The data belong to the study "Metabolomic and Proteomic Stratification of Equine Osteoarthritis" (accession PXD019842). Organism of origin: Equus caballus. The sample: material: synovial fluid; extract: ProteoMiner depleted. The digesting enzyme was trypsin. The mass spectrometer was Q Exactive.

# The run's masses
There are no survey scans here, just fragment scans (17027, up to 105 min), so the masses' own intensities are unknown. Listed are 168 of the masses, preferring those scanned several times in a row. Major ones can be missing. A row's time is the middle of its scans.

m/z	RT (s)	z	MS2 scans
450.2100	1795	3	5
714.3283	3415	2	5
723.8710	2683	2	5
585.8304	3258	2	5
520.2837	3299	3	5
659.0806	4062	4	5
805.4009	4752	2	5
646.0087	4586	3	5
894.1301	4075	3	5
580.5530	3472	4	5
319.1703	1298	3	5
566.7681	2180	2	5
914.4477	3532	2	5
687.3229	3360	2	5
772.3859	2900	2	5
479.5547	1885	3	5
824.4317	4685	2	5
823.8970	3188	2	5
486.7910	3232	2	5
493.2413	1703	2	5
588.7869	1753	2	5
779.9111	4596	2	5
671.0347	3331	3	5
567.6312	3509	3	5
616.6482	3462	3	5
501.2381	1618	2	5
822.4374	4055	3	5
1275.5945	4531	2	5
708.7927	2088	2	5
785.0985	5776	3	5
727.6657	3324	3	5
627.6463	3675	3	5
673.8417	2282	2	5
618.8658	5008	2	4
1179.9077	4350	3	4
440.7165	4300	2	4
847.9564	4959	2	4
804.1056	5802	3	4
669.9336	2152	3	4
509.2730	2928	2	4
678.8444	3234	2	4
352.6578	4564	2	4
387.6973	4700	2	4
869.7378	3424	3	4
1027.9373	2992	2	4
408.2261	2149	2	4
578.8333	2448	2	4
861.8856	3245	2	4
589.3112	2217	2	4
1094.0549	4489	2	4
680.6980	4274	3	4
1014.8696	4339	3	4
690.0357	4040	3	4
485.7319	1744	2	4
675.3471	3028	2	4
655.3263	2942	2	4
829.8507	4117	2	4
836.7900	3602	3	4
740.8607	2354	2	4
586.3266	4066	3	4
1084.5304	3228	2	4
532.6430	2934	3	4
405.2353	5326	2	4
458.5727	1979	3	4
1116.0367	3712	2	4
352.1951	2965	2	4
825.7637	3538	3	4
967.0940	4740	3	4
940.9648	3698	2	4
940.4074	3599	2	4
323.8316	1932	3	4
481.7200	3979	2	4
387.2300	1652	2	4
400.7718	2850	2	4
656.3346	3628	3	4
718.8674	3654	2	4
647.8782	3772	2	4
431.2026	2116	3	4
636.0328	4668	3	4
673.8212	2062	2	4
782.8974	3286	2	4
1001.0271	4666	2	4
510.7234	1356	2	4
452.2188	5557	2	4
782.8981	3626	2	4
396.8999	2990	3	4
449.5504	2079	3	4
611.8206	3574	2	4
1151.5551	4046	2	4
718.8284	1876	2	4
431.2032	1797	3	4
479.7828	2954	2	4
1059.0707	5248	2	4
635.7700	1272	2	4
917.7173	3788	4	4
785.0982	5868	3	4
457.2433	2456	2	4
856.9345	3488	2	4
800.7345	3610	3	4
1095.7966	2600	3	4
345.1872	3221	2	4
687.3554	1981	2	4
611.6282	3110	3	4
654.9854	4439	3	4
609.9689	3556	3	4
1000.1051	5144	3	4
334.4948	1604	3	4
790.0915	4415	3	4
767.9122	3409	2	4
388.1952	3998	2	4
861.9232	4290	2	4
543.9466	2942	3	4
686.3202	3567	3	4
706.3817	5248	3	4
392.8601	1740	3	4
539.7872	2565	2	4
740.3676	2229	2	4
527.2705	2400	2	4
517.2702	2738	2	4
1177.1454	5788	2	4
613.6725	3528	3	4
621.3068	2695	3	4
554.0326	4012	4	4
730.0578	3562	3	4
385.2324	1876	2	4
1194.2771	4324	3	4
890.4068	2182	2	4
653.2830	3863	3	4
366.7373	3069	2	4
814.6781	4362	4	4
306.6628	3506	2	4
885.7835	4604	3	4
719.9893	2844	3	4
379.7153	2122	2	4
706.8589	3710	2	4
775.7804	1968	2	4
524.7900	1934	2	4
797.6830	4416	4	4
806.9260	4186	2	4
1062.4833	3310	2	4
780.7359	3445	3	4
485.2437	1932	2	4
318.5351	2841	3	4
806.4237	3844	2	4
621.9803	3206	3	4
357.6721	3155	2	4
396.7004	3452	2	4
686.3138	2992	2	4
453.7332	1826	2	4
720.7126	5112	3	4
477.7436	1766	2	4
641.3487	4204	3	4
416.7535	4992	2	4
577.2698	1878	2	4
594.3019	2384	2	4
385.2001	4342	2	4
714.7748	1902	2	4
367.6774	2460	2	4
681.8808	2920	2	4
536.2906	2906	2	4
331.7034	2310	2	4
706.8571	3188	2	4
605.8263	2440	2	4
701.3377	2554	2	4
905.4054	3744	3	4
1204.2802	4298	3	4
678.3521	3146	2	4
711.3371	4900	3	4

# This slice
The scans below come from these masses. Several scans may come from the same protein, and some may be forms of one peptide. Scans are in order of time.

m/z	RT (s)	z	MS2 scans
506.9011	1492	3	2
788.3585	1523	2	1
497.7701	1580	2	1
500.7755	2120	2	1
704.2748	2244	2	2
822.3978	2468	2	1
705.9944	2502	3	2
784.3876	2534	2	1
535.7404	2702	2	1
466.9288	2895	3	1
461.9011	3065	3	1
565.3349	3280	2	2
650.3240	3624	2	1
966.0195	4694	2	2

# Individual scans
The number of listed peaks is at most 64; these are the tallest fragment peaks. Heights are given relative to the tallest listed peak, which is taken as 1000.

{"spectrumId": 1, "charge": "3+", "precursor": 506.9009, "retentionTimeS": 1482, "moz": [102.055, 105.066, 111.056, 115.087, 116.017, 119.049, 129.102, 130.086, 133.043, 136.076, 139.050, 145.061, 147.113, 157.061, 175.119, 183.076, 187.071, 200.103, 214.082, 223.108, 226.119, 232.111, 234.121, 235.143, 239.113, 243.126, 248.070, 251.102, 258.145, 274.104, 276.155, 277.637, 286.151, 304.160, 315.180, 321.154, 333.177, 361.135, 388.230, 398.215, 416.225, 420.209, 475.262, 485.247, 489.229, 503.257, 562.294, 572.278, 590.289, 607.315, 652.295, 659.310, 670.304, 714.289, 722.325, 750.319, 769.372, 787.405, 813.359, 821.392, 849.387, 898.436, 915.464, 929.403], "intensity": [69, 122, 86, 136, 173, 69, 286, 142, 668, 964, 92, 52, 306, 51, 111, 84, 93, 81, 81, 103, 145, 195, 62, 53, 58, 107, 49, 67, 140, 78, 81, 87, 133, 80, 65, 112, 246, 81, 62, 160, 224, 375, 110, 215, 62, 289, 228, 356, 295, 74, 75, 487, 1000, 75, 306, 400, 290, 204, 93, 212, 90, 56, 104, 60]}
Putative peptide: RASTSSC(+57.02)VYSSGEK
Reliability: 99%
Not ruled out: none
Ions assigned:
| m/z | ion |
|---|---|
| 102.06 | imm. E |
| 129.10 | y1-H2O |
| 130.09 | y1-NH3 |
| 133.04 | imm. C(cam) |
| 136.08 | imm. Y |
| 145.06 | SG internal |
| 147.11 | y1 |
| 187.07 | GE internal |
| 200.10 | b4-NH3^2 |
| 223.11 | YS-CO internal |
| 243.13 | b5-H2O^2 |
| 248.07 | SC(+57.02) internal |
| 251.10 | YS internal |
| 258.15 | y2-H2O |
| 274.10 | SGE internal |
| 276.16 | y2 |
| 315.18 | b3 |
| 333.18 | y3 |
| 361.14 | SSGE internal |
| 388.23 | a4 |
| 398.22 | b4-H2O |
| 416.23 | b4 |
| 420.21 | y4 |
| 475.26 | a5 |
| 485.25 | b5-H2O |
| 489.23 | y5-H2O |
| 503.26 | b5 |
| 562.29 | a6 |
| 572.28 | b6-H2O |
| 590.29 | b6 |
| 652.30 | y6-H2O |
| 670.30 | y6 |
| 722.33 | a7 |
| 750.32 | b7 |
| 769.37 | y7 |
| 821.39 | a8 |
| 849.39 | b8 |
| 929.40 | y8 |

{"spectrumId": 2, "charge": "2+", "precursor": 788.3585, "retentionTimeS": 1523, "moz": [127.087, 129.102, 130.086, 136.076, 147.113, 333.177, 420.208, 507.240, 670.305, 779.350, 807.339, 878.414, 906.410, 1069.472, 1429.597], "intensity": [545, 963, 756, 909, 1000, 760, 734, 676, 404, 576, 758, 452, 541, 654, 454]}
Putative peptide: (+57.02)-RASTSSC(+57.02)VYSSGEK
Reliability: 35%
Not ruled out: none
Ions assigned:
| m/z | ion |
|---|---|
| 129.10 | y1-H2O |
| 130.09 | y1-NH3 |
| 136.08 | imm. Y |
| 147.11 | y1 |
| 333.18 | y3 |
| 420.21 | y4 |
| 507.24 | y5 |
| 670.31 | y6 |
| 779.35 | parent-H2O^2 |
| 807.34 | b7 |
| 878.41 | a8 |
| 906.41 | b8 |
| 1069.47 | b9 |
| 1429.60 | b13 |

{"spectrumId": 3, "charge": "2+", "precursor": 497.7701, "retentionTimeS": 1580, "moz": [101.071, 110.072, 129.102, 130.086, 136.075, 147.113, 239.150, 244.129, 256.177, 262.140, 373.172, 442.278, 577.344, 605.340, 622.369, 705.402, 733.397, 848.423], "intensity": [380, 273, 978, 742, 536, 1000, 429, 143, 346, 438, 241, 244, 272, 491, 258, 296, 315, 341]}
Putative peptide: VRVSYQDK
Reliability: 99%
Not ruled out: none
Ions assigned:
| m/z | ion |
|---|---|
| 101.07 | imm. Q |
| 129.10 | y1-H2O |
| 130.09 | y1-NH3 |
| 136.08 | imm. Y |
| 147.11 | y1 |
| 239.15 | b2-NH3 |
| 244.13 | y2-H2O |
| 256.18 | b2 |
| 262.14 | y2 |
| 373.17 | y3-NH3 |
| 442.28 | b4 |
| 577.34 | a5 |
| 605.34 | b5 |
| 705.40 | a6 |
| 733.40 | b6 |
| 848.42 | b7 |

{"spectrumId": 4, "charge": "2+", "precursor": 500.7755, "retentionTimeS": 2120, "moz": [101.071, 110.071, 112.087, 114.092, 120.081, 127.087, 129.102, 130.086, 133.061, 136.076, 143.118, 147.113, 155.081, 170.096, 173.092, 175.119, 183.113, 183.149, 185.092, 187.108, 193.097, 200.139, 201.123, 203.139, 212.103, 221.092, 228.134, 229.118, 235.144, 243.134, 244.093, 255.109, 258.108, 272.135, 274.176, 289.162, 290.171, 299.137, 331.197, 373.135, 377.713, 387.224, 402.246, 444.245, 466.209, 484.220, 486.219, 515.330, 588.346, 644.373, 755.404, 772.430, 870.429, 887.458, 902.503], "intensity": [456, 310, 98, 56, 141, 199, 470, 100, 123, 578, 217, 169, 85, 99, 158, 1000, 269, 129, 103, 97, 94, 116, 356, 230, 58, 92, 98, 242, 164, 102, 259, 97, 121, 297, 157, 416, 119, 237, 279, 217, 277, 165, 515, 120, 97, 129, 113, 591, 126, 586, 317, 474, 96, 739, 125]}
Putative peptide: IDQELINR
Reliability: 99%
Not ruled out: none
Ions assigned:
| m/z | ion |
|---|---|
| 101.07 | imm. Q |
| 112.09 | imm. R-NH3 |
| 175.12 | y1 |
| 200.14 | IN-CO internal |
| 201.12 | a2 |
| 228.13 | IN internal |
| 229.12 | b2 |
| 243.13 | EL internal |
| 244.09 | DQ internal |
| 258.11 | QE internal |
| 272.14 | y2-NH3 |
| 289.16 | y2 |
| 373.14 | DQE internal |
| 377.71 | y6-H2O^2 |
| 402.25 | y3 |
| 486.22 | b4 |
| 515.33 | y4 |
| 644.37 | y5 |
| 755.40 | y6-NH3 |
| 772.43 | y6 |
| 870.43 | y7-NH3 |
| 887.46 | y7 |

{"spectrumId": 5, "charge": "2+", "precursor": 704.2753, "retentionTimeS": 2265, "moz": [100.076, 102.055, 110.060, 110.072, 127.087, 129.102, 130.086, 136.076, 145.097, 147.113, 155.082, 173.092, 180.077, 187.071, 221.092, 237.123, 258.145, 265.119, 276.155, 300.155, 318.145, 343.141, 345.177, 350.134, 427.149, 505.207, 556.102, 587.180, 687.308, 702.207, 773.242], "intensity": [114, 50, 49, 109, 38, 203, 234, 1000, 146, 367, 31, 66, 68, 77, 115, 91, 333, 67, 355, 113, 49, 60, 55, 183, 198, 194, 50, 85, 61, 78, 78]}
Putative peptide: ATYGELADC(+57.02)C(+47.98)EK
Reliability: 90%
Not ruled out: none
Ions assigned:
| m/z | ion |
|---|---|
| 102.06 | imm. E |
| 129.10 | y1-H2O |
| 130.09 | y1-NH3 |
| 136.08 | imm. Y |
| 145.10 | a2 |
| 147.11 | y1 |
| 155.08 | b2-H2O |
| 173.09 | b2 |
| 187.07 | GE internal |
| 221.09 | YG internal |
| 237.12 | TY-CO internal |
| 258.15 | y2-H2O |
| 265.12 | TY internal |
| 276.16 | y2 |
| 300.16 | GEL internal |
| 318.15 | b3-H2O |
| 350.13 | YGE internal |
| 427.15 | y3 |
| 556.10 | DC(+57.02)C(+47.98)E internal |
| 587.18 | y4 |
| 702.21 | y5 |
| 773.24 | y6 |

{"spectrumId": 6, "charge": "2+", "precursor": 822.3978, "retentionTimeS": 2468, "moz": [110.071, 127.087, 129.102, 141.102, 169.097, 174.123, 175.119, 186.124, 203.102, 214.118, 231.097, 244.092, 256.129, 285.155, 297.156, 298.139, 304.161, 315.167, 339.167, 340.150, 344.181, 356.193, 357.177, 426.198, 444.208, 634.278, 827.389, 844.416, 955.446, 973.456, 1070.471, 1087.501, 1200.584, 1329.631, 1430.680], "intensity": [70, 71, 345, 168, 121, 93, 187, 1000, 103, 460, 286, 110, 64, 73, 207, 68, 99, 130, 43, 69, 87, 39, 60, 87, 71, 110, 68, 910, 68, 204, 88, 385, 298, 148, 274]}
Putative peptide: NVTELNEPLSNEER
Reliability: 99%
Not ruled out: none
Ions assigned:
| m/z | ion |
|---|---|
| 175.12 | y1 |
| 186.12 | a2 |
| 203.10 | TE-CO internal |
| 214.12 | b2 |
| 231.10 | TE internal |
| 244.09 | NE internal |
| 297.16 | b3-H2O |
| 298.14 | b3-NH3 |
| 304.16 | y2 |
| 315.17 | b3 |
| 339.17 | ELN-H2O internal |
| 344.18 | TEL internal |
| 357.18 | ELN internal |
| 426.20 | b4-H2O |
| 444.21 | b4 |
| 634.28 | y5 |
| 827.39 | y7-NH3 |
| 844.42 | y7 |
| 955.45 | y8-H2O |
| 973.46 | y8 |
| 1070.47 | y9-NH3 |
| 1087.50 | y9 |
| 1200.58 | y10 |
| 1329.63 | y11 |
| 1430.68 | y12 |

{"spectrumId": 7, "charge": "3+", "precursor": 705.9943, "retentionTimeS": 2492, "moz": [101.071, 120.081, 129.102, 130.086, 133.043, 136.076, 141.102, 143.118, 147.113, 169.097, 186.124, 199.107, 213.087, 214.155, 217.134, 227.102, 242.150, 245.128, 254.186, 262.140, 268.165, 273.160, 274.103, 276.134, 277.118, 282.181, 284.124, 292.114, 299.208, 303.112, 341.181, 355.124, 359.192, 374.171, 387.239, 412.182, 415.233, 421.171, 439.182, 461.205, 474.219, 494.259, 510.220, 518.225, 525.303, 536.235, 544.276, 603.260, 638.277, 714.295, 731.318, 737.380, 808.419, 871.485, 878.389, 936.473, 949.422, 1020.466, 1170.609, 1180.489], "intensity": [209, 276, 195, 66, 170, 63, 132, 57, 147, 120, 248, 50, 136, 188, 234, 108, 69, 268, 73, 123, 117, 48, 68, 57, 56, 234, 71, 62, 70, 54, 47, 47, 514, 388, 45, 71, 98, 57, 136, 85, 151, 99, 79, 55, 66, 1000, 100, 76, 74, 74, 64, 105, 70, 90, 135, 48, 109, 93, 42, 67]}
Putative peptide: (+57.02)-LKPEPDAQC(+57.02)AAFQEDPDK
Reliability: 60%
Not ruled out: LK(+57.02)PEPDAQC(+57.02)AAFQEDPDK (confidence 15%)
Ions assigned for the first candidate:
| m/z | ion |
|---|---|
| 101.07 | imm. Q |
| 120.08 | imm. F |
| 129.10 | y1-H2O |
| 130.09 | y1-NH3 |
| 133.04 | imm. C(cam) |
| 141.10 | b2-H2O^2 |
| 143.12 | a1 |
| 147.11 | y1 |
| 262.14 | y2 |
| 282.18 | b2-NH3 |
| 284.12 | PDA internal |
| 299.21 | b2 |
| 303.11 | C(+57.02)AA internal |
| 341.18 | y3-H2O |
| 359.19 | y3 |
| 412.18 | PDAQ internal |
| 439.18 | PEPD internal |
| 474.22 | y4 |
| 510.22 | PEPDA internal |
| 525.30 | b4 |
| 603.26 | y5 |
| 638.28 | PEPDAQ internal |
| 714.30 | y6-NH3 |
| 731.32 | y6 |
| 737.38 | b6 |
| 808.42 | b7 |
| 878.39 | y7 |
| 936.47 | b8 |
| 949.42 | y8 |
| 1020.47 | y9 |
| 1180.49 | y10 |

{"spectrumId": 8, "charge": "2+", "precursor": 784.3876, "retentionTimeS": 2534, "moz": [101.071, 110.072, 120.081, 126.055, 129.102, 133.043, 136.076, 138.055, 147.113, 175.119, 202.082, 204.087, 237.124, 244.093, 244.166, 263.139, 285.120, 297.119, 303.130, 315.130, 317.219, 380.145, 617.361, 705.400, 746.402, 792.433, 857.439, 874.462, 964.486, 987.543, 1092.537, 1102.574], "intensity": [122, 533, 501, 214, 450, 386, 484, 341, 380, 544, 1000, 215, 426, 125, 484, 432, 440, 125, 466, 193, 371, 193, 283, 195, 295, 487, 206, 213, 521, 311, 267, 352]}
Putative peptide: SNTYDLQESNVGLK
Reliability: 99%
Not ruled out: none
Ions assigned:
| m/z | ion |
|---|---|
| 101.07 | imm. Q |
| 129.10 | y1-H2O |
| 136.08 | imm. Y |
| 147.11 | y1 |
| 202.08 | b2 |
| 285.12 | b3-H2O |
| 303.13 | b3 |
| 317.22 | y3 |
| 380.15 | TYD internal |
| 617.36 | y6 |
| 746.40 | y7 |
| 857.44 | y8-NH3 |
| 874.46 | y8 |
| 987.54 | y9 |
| 1102.57 | y10 |

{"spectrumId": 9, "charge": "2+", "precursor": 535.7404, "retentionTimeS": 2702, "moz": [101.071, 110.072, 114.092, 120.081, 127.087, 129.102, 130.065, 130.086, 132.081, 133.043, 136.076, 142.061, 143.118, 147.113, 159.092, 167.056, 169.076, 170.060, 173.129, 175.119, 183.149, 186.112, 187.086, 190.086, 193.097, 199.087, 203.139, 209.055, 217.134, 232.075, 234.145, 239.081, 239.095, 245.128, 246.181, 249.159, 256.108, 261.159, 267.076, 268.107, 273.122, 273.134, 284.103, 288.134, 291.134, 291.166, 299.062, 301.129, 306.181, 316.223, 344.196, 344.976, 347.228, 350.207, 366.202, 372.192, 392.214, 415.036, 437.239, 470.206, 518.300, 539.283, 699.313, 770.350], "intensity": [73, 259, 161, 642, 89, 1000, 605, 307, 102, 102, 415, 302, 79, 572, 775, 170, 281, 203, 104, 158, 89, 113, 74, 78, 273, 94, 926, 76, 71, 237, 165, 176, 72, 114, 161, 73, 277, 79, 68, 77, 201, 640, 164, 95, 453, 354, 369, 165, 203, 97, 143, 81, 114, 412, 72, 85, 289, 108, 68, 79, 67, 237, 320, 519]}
Putative peptide: NWAC(+57.02)FTGSK
Reliability: 99%
Not ruled out: none
Ions assigned:
| m/z | ion |
|---|---|
| 120.08 | imm. F |
| 129.10 | y1-H2O |
| 130.09 | y1-NH3 |
| 133.04 | imm. C(cam) |
| 147.11 | y1 |
| 159.09 | imm. W |
| 234.15 | y2 |
| 273.13 | a2 |
| 284.10 | b2-NH3 |
| 291.17 | y3 |
| 301.13 | b2 |
| 392.21 | y4 |
| 470.21 | y8-NH3^2 |
| 539.28 | y5 |
| 699.31 | y6 |
| 770.35 | y7 |

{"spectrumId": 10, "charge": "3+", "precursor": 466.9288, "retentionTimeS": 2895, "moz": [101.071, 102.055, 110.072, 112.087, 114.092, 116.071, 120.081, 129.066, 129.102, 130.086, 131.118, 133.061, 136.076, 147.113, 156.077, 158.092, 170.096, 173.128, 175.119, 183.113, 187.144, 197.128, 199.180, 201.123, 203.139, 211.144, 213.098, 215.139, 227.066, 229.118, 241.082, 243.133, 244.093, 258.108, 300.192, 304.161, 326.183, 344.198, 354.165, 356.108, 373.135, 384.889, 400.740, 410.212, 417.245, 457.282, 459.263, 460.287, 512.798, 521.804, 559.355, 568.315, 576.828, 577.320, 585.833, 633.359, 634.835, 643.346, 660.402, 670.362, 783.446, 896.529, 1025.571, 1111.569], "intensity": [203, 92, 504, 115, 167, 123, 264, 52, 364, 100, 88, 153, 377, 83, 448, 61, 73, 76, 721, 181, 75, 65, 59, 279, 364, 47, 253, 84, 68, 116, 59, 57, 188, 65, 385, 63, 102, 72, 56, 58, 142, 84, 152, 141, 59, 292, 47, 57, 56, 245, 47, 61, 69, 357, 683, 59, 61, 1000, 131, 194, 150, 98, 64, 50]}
Putative peptide: IDQELINRIER
Reliability: 99%
Not ruled out: none
Ions assigned:
| m/z | ion |
|---|---|
| 101.07 | imm. Q |
| 102.06 | imm. E |
| 112.09 | imm. R-NH3 |
| 158.09 | y1-NH3 |
| 175.12 | y1 |
| 201.12 | a2 |
| 215.14 | EL-CO internal |
| 229.12 | b2 |
| 243.13 | EL internal |
| 244.09 | DQ internal |
| 258.11 | QE internal |
| 304.16 | y2 |
| 344.20 | y5^2 |
| 373.14 | DQE internal |
| 400.74 | y6^2 |
| 417.25 | y3 |
| 457.28 | y7^2 |
| 512.80 | y8-H2O^2 |
| 521.80 | y8^2 |
| 576.83 | y9-H2O^2 |
| 577.32 | y9-NH3^2 |
| 585.83 | y9^2 |
| 634.84 | y10-NH3^2 |
| 643.35 | y10^2 |
| 670.36 | y5-NH3 |
| 783.45 | y6-NH3 |
| 896.53 | y7-NH3 |
| 1025.57 | y8-NH3 |

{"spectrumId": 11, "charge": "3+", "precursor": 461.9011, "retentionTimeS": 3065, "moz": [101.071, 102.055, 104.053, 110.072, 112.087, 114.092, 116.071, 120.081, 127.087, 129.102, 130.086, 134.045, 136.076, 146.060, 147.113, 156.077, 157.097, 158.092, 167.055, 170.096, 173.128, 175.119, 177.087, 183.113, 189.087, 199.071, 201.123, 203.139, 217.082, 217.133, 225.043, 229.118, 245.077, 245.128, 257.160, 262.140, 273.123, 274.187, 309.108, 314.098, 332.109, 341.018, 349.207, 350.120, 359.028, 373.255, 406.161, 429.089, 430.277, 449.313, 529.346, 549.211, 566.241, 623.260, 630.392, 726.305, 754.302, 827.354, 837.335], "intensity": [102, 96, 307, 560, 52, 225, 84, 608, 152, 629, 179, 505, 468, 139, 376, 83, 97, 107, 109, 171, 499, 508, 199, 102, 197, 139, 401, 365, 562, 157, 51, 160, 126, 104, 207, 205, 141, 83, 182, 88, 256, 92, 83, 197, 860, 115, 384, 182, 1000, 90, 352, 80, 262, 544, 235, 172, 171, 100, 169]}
Putative peptide: RYMDGMTVGVVR
Reliability: 99%
Not ruled out: none
Ions assigned:
| m/z | ion |
|---|---|
| 104.05 | imm. M |
| 112.09 | imm. R-NH3 |
| 136.08 | imm. Y |
| 158.09 | y1-NH3 |
| 175.12 | y1 |
| 257.16 | y2-NH3 |
| 274.19 | y2 |
| 373.26 | y3 |
| 430.28 | y4 |
| 529.35 | y5 |
| 549.21 | b4-NH3 |
| 566.24 | b4 |
| 623.26 | b5 |
| 630.39 | y6 |
| 726.31 | a6 |
| 754.30 | b6 |
| 837.34 | b7-H2O |

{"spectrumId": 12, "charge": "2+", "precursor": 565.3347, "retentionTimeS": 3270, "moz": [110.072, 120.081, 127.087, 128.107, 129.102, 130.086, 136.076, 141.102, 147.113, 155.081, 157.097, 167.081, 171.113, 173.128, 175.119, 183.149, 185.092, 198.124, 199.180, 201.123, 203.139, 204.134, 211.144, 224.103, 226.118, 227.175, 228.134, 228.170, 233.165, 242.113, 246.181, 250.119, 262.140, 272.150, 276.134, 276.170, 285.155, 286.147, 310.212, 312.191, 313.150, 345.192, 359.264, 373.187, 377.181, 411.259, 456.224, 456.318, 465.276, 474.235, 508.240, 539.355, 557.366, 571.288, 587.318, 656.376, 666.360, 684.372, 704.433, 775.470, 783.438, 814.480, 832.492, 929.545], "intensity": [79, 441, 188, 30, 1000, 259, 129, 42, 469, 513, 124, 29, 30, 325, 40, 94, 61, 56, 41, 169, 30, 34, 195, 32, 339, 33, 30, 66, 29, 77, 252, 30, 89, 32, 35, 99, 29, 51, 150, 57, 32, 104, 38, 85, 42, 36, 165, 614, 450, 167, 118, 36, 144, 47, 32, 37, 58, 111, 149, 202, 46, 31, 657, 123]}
Putative peptide: ISPGAFTPLVK
Reliability: 99%
Not ruled out: none
Ions assigned:
| m/z | ion |
|---|---|
| 120.08 | imm. F |
| 127.09 | PG-CO internal |
| 129.10 | y1-H2O |
| 130.09 | y1-NH3 |
| 147.11 | y1 |
| 155.08 | PG internal |
| 157.10 | SP-CO internal |
| 167.08 | SP-H2O internal |
| 173.13 | a2 |
| 183.15 | PL-CO internal |
| 185.09 | SP internal |
| 201.12 | b2 |
| 211.14 | PL internal |
| 224.10 | SPG-H2O internal |
| 226.12 | PGA internal |
| 228.17 | y2-H2O |
| 242.11 | SPG internal |
| 246.18 | y2 |
| 276.13 | GAF internal |
| 310.21 | PLV internal |
| 312.19 | TPL internal |
| 313.15 | SPGA internal |
| 359.26 | y3 |
| 373.19 | PGAF internal |
| 377.18 | GAFT internal |
| 411.26 | TPLV internal |
| 456.32 | y4 |
| 465.28 | y9^2 |
| 474.24 | PGAFT internal |
| 539.36 | y5-H2O |
| 557.37 | y5 |
| 571.29 | PGAFTP internal |
| 704.43 | y6 |
| 775.47 | y7 |
| 814.48 | y8-H2O |
| 832.49 | y8 |
| 929.55 | y9 |

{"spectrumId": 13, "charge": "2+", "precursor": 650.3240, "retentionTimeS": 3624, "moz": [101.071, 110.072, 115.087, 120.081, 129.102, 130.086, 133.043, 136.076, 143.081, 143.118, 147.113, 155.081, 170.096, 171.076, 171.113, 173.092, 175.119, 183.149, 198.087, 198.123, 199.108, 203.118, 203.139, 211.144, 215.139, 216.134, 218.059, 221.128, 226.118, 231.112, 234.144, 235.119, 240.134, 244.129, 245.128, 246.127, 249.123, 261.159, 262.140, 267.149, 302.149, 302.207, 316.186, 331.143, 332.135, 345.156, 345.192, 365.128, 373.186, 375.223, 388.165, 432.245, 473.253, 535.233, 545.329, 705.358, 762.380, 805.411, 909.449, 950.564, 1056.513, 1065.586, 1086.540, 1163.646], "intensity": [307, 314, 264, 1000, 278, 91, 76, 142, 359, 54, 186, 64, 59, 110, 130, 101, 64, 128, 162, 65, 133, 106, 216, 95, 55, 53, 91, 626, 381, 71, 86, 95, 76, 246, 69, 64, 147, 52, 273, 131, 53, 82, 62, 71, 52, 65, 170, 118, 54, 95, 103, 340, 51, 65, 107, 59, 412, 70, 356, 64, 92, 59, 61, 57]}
Putative peptide: AATFFGC(+57.02)IGIDK
Reliability: 99%
Not ruled out: none
Ions assigned:
| m/z | ion |
|---|---|
| 115.09 | a2 |
| 120.08 | imm. F |
| 129.10 | y1-H2O |
| 130.09 | y1-NH3 |
| 133.04 | imm. C(cam) |
| 143.08 | b2 |
| 143.12 | IG-CO internal |
| 147.11 | y1 |
| 155.08 | AT-H2O internal |
| 171.11 | IG internal |
| 173.09 | AT internal |
| 216.13 | a3 |
| 218.06 | GC(+57.02) internal |
| 221.13 | TF-CO internal |
| 226.12 | b3-H2O |
| 231.11 | TF-H2O internal |
| 244.13 | b3 |
| 249.12 | TF internal |
| 262.14 | y2 |
| 331.14 | GC(+57.02)I internal |
| 365.13 | FGC(+57.02) internal |
| 373.19 | b4-H2O |
| 375.22 | y3 |
| 388.17 | GC(+57.02)IG internal |
| 432.25 | y4 |
| 545.33 | y5 |
| 705.36 | y6 |
| 762.38 | y7 |
| 909.45 | y8 |
| 1056.51 | y9 |

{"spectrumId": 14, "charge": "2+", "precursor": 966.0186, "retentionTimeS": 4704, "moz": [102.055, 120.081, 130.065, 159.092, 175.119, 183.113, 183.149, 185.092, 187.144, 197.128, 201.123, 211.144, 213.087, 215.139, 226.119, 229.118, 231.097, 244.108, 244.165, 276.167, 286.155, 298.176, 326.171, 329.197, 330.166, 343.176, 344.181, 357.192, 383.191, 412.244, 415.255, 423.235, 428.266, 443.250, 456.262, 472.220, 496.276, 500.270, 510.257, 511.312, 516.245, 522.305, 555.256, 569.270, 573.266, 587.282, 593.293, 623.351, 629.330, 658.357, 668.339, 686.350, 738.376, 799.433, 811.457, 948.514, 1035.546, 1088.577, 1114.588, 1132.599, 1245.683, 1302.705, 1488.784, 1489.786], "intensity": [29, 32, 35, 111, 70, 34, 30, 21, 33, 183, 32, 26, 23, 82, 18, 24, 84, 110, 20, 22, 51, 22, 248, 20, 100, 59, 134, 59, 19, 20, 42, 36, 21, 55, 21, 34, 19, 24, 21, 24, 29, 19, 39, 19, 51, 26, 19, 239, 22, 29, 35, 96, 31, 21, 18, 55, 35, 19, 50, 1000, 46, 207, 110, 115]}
Putative peptide: ITEVWGIPSPIDTVFTR
Reliability: 99%
Not ruled out: none
Ions assigned:
| m/z | ion |
|---|---|
| 102.06 | imm. E |
| 120.08 | imm. F |
| 159.09 | imm. W |
| 175.12 | y1 |
| 183.11 | TV-H2O internal |
| 183.15 | IP-CO internal |
| 185.09 | PS internal |
| 187.14 | a2 |
| 197.13 | b2-H2O |
| 201.12 | TV internal |
| 211.14 | IP internal |
| 213.09 | TE-H2O internal |
| 215.14 | b2 |
| 229.12 | EV internal |
| 231.10 | TE internal |
| 244.11 | WG internal |
| 276.17 | y2 |
| 286.16 | VW internal |
| 298.18 | IPS internal |
| 326.17 | b3-H2O |
| 330.17 | TEV internal |
| 343.18 | VWG internal |
| 344.18 | b3 |
| 357.19 | WGI internal |
| 415.26 | a4 |
| 423.24 | y3 |
| 443.25 | b4 |
| 456.26 | VWGI internal |
| 472.22 | EVWG internal |
| 510.26 | PSPID internal |
| 516.25 | TEVW internal |
| 522.31 | y4 |
| 623.35 | y5 |
| 629.33 | b5 |
| 658.36 | a6 |
| 668.34 | b6-H2O |
| 686.35 | b6 |
| 738.38 | y6 |
| 799.43 | b7 |
| 948.51 | y8 |
| 1035.55 | y9 |
| 1114.59 | y10-H2O |
| 1132.60 | y10 |
| 1245.68 | y11 |
| 1302.71 | y12 |
| 1488.78 | y13 |
| 1489.79 | y13 iso1 |

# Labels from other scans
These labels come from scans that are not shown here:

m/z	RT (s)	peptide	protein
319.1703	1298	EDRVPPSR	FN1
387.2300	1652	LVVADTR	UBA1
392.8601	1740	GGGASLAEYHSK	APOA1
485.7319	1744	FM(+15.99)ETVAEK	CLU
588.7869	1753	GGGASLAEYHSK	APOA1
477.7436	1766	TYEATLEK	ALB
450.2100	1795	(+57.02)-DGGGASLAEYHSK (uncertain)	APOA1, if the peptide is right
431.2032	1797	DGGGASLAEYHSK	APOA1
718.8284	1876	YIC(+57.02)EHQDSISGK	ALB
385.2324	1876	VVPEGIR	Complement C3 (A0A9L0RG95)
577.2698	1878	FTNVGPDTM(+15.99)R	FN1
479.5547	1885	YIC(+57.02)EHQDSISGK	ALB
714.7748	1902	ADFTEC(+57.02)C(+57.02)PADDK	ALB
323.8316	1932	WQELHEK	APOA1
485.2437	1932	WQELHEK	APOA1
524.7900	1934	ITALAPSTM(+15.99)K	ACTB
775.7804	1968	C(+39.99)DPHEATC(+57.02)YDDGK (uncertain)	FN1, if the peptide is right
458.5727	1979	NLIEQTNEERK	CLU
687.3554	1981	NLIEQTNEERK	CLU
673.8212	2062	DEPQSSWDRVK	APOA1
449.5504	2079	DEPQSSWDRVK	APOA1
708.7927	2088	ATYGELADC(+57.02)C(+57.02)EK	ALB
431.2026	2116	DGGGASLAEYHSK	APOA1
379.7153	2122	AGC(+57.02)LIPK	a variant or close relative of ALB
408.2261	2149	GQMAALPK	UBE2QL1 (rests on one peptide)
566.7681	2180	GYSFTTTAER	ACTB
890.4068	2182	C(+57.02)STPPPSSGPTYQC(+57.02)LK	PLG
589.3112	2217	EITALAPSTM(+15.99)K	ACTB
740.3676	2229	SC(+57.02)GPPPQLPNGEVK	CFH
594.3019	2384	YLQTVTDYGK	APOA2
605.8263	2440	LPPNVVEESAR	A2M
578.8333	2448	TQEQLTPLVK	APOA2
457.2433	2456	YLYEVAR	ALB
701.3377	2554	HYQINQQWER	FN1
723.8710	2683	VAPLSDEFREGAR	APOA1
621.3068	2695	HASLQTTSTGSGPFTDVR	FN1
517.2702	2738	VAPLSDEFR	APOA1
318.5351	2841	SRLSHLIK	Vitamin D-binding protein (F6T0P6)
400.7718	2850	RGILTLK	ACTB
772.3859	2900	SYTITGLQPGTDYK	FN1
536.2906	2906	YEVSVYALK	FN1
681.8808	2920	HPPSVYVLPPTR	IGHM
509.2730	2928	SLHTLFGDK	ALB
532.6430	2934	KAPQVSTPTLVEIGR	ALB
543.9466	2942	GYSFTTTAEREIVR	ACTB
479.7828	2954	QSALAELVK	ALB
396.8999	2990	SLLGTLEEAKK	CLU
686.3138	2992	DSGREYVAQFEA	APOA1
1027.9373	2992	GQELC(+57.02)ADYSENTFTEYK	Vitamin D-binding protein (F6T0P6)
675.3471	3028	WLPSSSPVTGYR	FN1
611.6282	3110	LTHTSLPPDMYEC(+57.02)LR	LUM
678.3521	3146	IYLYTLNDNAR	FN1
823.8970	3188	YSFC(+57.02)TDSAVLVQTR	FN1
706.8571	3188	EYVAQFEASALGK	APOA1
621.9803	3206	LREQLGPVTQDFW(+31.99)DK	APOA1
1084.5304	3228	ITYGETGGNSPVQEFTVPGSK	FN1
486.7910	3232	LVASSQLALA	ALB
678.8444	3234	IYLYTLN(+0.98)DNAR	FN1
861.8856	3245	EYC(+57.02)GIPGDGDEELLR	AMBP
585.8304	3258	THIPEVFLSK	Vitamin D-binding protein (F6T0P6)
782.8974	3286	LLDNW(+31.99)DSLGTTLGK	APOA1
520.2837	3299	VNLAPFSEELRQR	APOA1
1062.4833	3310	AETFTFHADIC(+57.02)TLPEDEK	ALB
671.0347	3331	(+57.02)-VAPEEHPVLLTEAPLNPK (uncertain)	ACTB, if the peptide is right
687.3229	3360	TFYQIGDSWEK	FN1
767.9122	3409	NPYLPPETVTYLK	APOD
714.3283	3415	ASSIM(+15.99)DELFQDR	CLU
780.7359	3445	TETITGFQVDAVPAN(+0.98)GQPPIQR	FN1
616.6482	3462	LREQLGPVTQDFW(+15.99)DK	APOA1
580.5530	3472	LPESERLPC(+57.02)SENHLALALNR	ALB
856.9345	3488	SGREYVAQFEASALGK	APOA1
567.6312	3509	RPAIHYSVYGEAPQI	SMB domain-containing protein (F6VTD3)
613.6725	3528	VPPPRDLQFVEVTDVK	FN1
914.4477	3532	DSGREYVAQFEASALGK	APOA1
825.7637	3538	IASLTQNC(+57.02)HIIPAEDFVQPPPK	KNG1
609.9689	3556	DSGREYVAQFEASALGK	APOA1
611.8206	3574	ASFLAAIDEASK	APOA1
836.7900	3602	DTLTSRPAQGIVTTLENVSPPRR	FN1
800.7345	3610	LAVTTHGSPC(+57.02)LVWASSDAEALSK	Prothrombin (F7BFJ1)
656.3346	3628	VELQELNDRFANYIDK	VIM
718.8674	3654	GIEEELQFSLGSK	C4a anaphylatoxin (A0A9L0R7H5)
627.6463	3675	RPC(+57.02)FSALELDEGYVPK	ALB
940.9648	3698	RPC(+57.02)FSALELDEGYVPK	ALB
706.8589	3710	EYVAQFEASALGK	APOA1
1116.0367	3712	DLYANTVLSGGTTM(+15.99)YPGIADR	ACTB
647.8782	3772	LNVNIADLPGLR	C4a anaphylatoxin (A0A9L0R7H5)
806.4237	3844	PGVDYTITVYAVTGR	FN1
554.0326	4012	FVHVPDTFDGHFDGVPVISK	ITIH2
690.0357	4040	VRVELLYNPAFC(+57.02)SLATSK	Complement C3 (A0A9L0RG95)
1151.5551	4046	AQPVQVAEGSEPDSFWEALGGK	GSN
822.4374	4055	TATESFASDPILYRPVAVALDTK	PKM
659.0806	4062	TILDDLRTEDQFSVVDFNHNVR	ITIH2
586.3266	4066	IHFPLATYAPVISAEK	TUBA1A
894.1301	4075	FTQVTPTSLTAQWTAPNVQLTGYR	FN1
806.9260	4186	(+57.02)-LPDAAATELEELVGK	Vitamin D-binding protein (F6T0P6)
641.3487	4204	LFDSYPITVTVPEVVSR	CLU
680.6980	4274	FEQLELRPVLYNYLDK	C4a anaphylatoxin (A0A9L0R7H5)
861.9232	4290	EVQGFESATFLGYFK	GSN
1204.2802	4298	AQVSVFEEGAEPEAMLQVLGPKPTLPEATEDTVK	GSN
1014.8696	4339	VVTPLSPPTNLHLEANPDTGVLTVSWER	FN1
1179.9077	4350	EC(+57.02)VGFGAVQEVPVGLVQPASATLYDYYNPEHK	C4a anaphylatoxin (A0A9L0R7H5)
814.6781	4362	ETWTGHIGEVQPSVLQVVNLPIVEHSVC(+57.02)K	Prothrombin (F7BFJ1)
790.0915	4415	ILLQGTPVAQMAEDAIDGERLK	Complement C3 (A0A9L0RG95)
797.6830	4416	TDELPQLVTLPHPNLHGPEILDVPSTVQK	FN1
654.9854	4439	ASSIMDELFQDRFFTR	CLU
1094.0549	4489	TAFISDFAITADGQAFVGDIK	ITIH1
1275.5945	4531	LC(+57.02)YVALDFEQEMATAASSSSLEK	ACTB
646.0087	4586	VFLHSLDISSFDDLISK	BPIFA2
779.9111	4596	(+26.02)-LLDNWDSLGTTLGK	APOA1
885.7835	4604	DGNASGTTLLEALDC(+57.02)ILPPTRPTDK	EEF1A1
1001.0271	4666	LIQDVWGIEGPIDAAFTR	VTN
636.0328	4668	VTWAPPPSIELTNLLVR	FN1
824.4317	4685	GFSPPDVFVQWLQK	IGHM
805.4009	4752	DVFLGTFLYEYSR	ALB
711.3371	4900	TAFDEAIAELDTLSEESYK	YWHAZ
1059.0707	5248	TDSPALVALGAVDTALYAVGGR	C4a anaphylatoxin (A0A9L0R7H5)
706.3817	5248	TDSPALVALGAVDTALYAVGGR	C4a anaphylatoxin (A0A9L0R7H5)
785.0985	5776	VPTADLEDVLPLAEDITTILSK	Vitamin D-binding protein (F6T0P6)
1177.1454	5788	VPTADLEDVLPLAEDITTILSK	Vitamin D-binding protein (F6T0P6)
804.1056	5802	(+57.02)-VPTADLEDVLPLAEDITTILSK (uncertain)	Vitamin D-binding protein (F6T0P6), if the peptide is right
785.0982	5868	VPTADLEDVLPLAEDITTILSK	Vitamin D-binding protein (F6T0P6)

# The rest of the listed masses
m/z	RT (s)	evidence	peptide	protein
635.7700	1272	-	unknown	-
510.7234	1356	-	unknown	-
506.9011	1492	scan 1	RASTSSC(+57.02)VYSSGEK	C4BPA
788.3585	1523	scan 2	(+57.02)-RASTSSC(+57.02)VYSSGEK (only a guess)	C4BPA, if the peptide is right
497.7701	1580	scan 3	VRVSYQDK	SMB domain-containing protein (F6VTD3)
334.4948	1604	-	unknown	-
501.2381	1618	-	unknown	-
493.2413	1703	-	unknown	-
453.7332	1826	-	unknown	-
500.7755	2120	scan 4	IDQELINR	WARS1
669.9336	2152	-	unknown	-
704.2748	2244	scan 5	ATYGELADC(+57.02)C(+47.98)EK	ALB
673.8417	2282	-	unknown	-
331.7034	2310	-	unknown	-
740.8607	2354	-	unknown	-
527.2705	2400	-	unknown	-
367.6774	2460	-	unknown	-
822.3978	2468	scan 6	NVTELNEPLSNEER	YWHAG
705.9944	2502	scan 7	(+57.02)-LKPEPDAQC(+57.02)AAFQEDPDK (uncertain)	ALB, if the peptide is right
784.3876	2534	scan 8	SNTYDLQESNVGLK	SEPTIN6
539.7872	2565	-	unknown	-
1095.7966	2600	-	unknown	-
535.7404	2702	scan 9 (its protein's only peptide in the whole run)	NWAC(+57.02)FTGSK	CTSC (rests on one peptide)
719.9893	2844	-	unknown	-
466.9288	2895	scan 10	IDQELINRIER	WARS1
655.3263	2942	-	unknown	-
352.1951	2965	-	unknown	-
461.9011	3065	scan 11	RYMDGMTVGVVR	FBLN1
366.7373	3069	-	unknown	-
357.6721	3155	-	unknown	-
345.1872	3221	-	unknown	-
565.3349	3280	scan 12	ISPGAFTPLVK	DCN
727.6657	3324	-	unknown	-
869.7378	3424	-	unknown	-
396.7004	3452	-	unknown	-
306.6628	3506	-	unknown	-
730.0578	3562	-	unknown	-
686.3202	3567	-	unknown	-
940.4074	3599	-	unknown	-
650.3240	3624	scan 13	AATFFGC(+57.02)IGIDK	ADK
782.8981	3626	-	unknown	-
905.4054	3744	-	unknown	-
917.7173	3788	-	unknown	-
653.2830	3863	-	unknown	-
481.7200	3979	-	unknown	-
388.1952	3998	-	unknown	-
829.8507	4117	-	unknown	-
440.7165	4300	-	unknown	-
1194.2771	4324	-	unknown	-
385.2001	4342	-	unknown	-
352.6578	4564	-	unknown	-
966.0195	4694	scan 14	ITEVWGIPSPIDTVFTR	SMB domain-containing protein (F6VTD3)
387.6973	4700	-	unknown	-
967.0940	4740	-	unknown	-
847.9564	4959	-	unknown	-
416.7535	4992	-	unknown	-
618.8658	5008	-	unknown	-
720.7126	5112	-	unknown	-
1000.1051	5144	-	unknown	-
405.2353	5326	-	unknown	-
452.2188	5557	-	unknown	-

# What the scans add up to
- Scans 3 and 14: 2 peptides of SMB domain-containing protein (F6VTD3). These scans cover residues 151-167 and 289-296 of its 374 residues.
- Scans 4 and 10: 2 peptides of Tryptophan--tRNA ligase, cytoplasmic (WARS1, A0A9L0R368). These scans cover residues 107-117 of its 466 residues.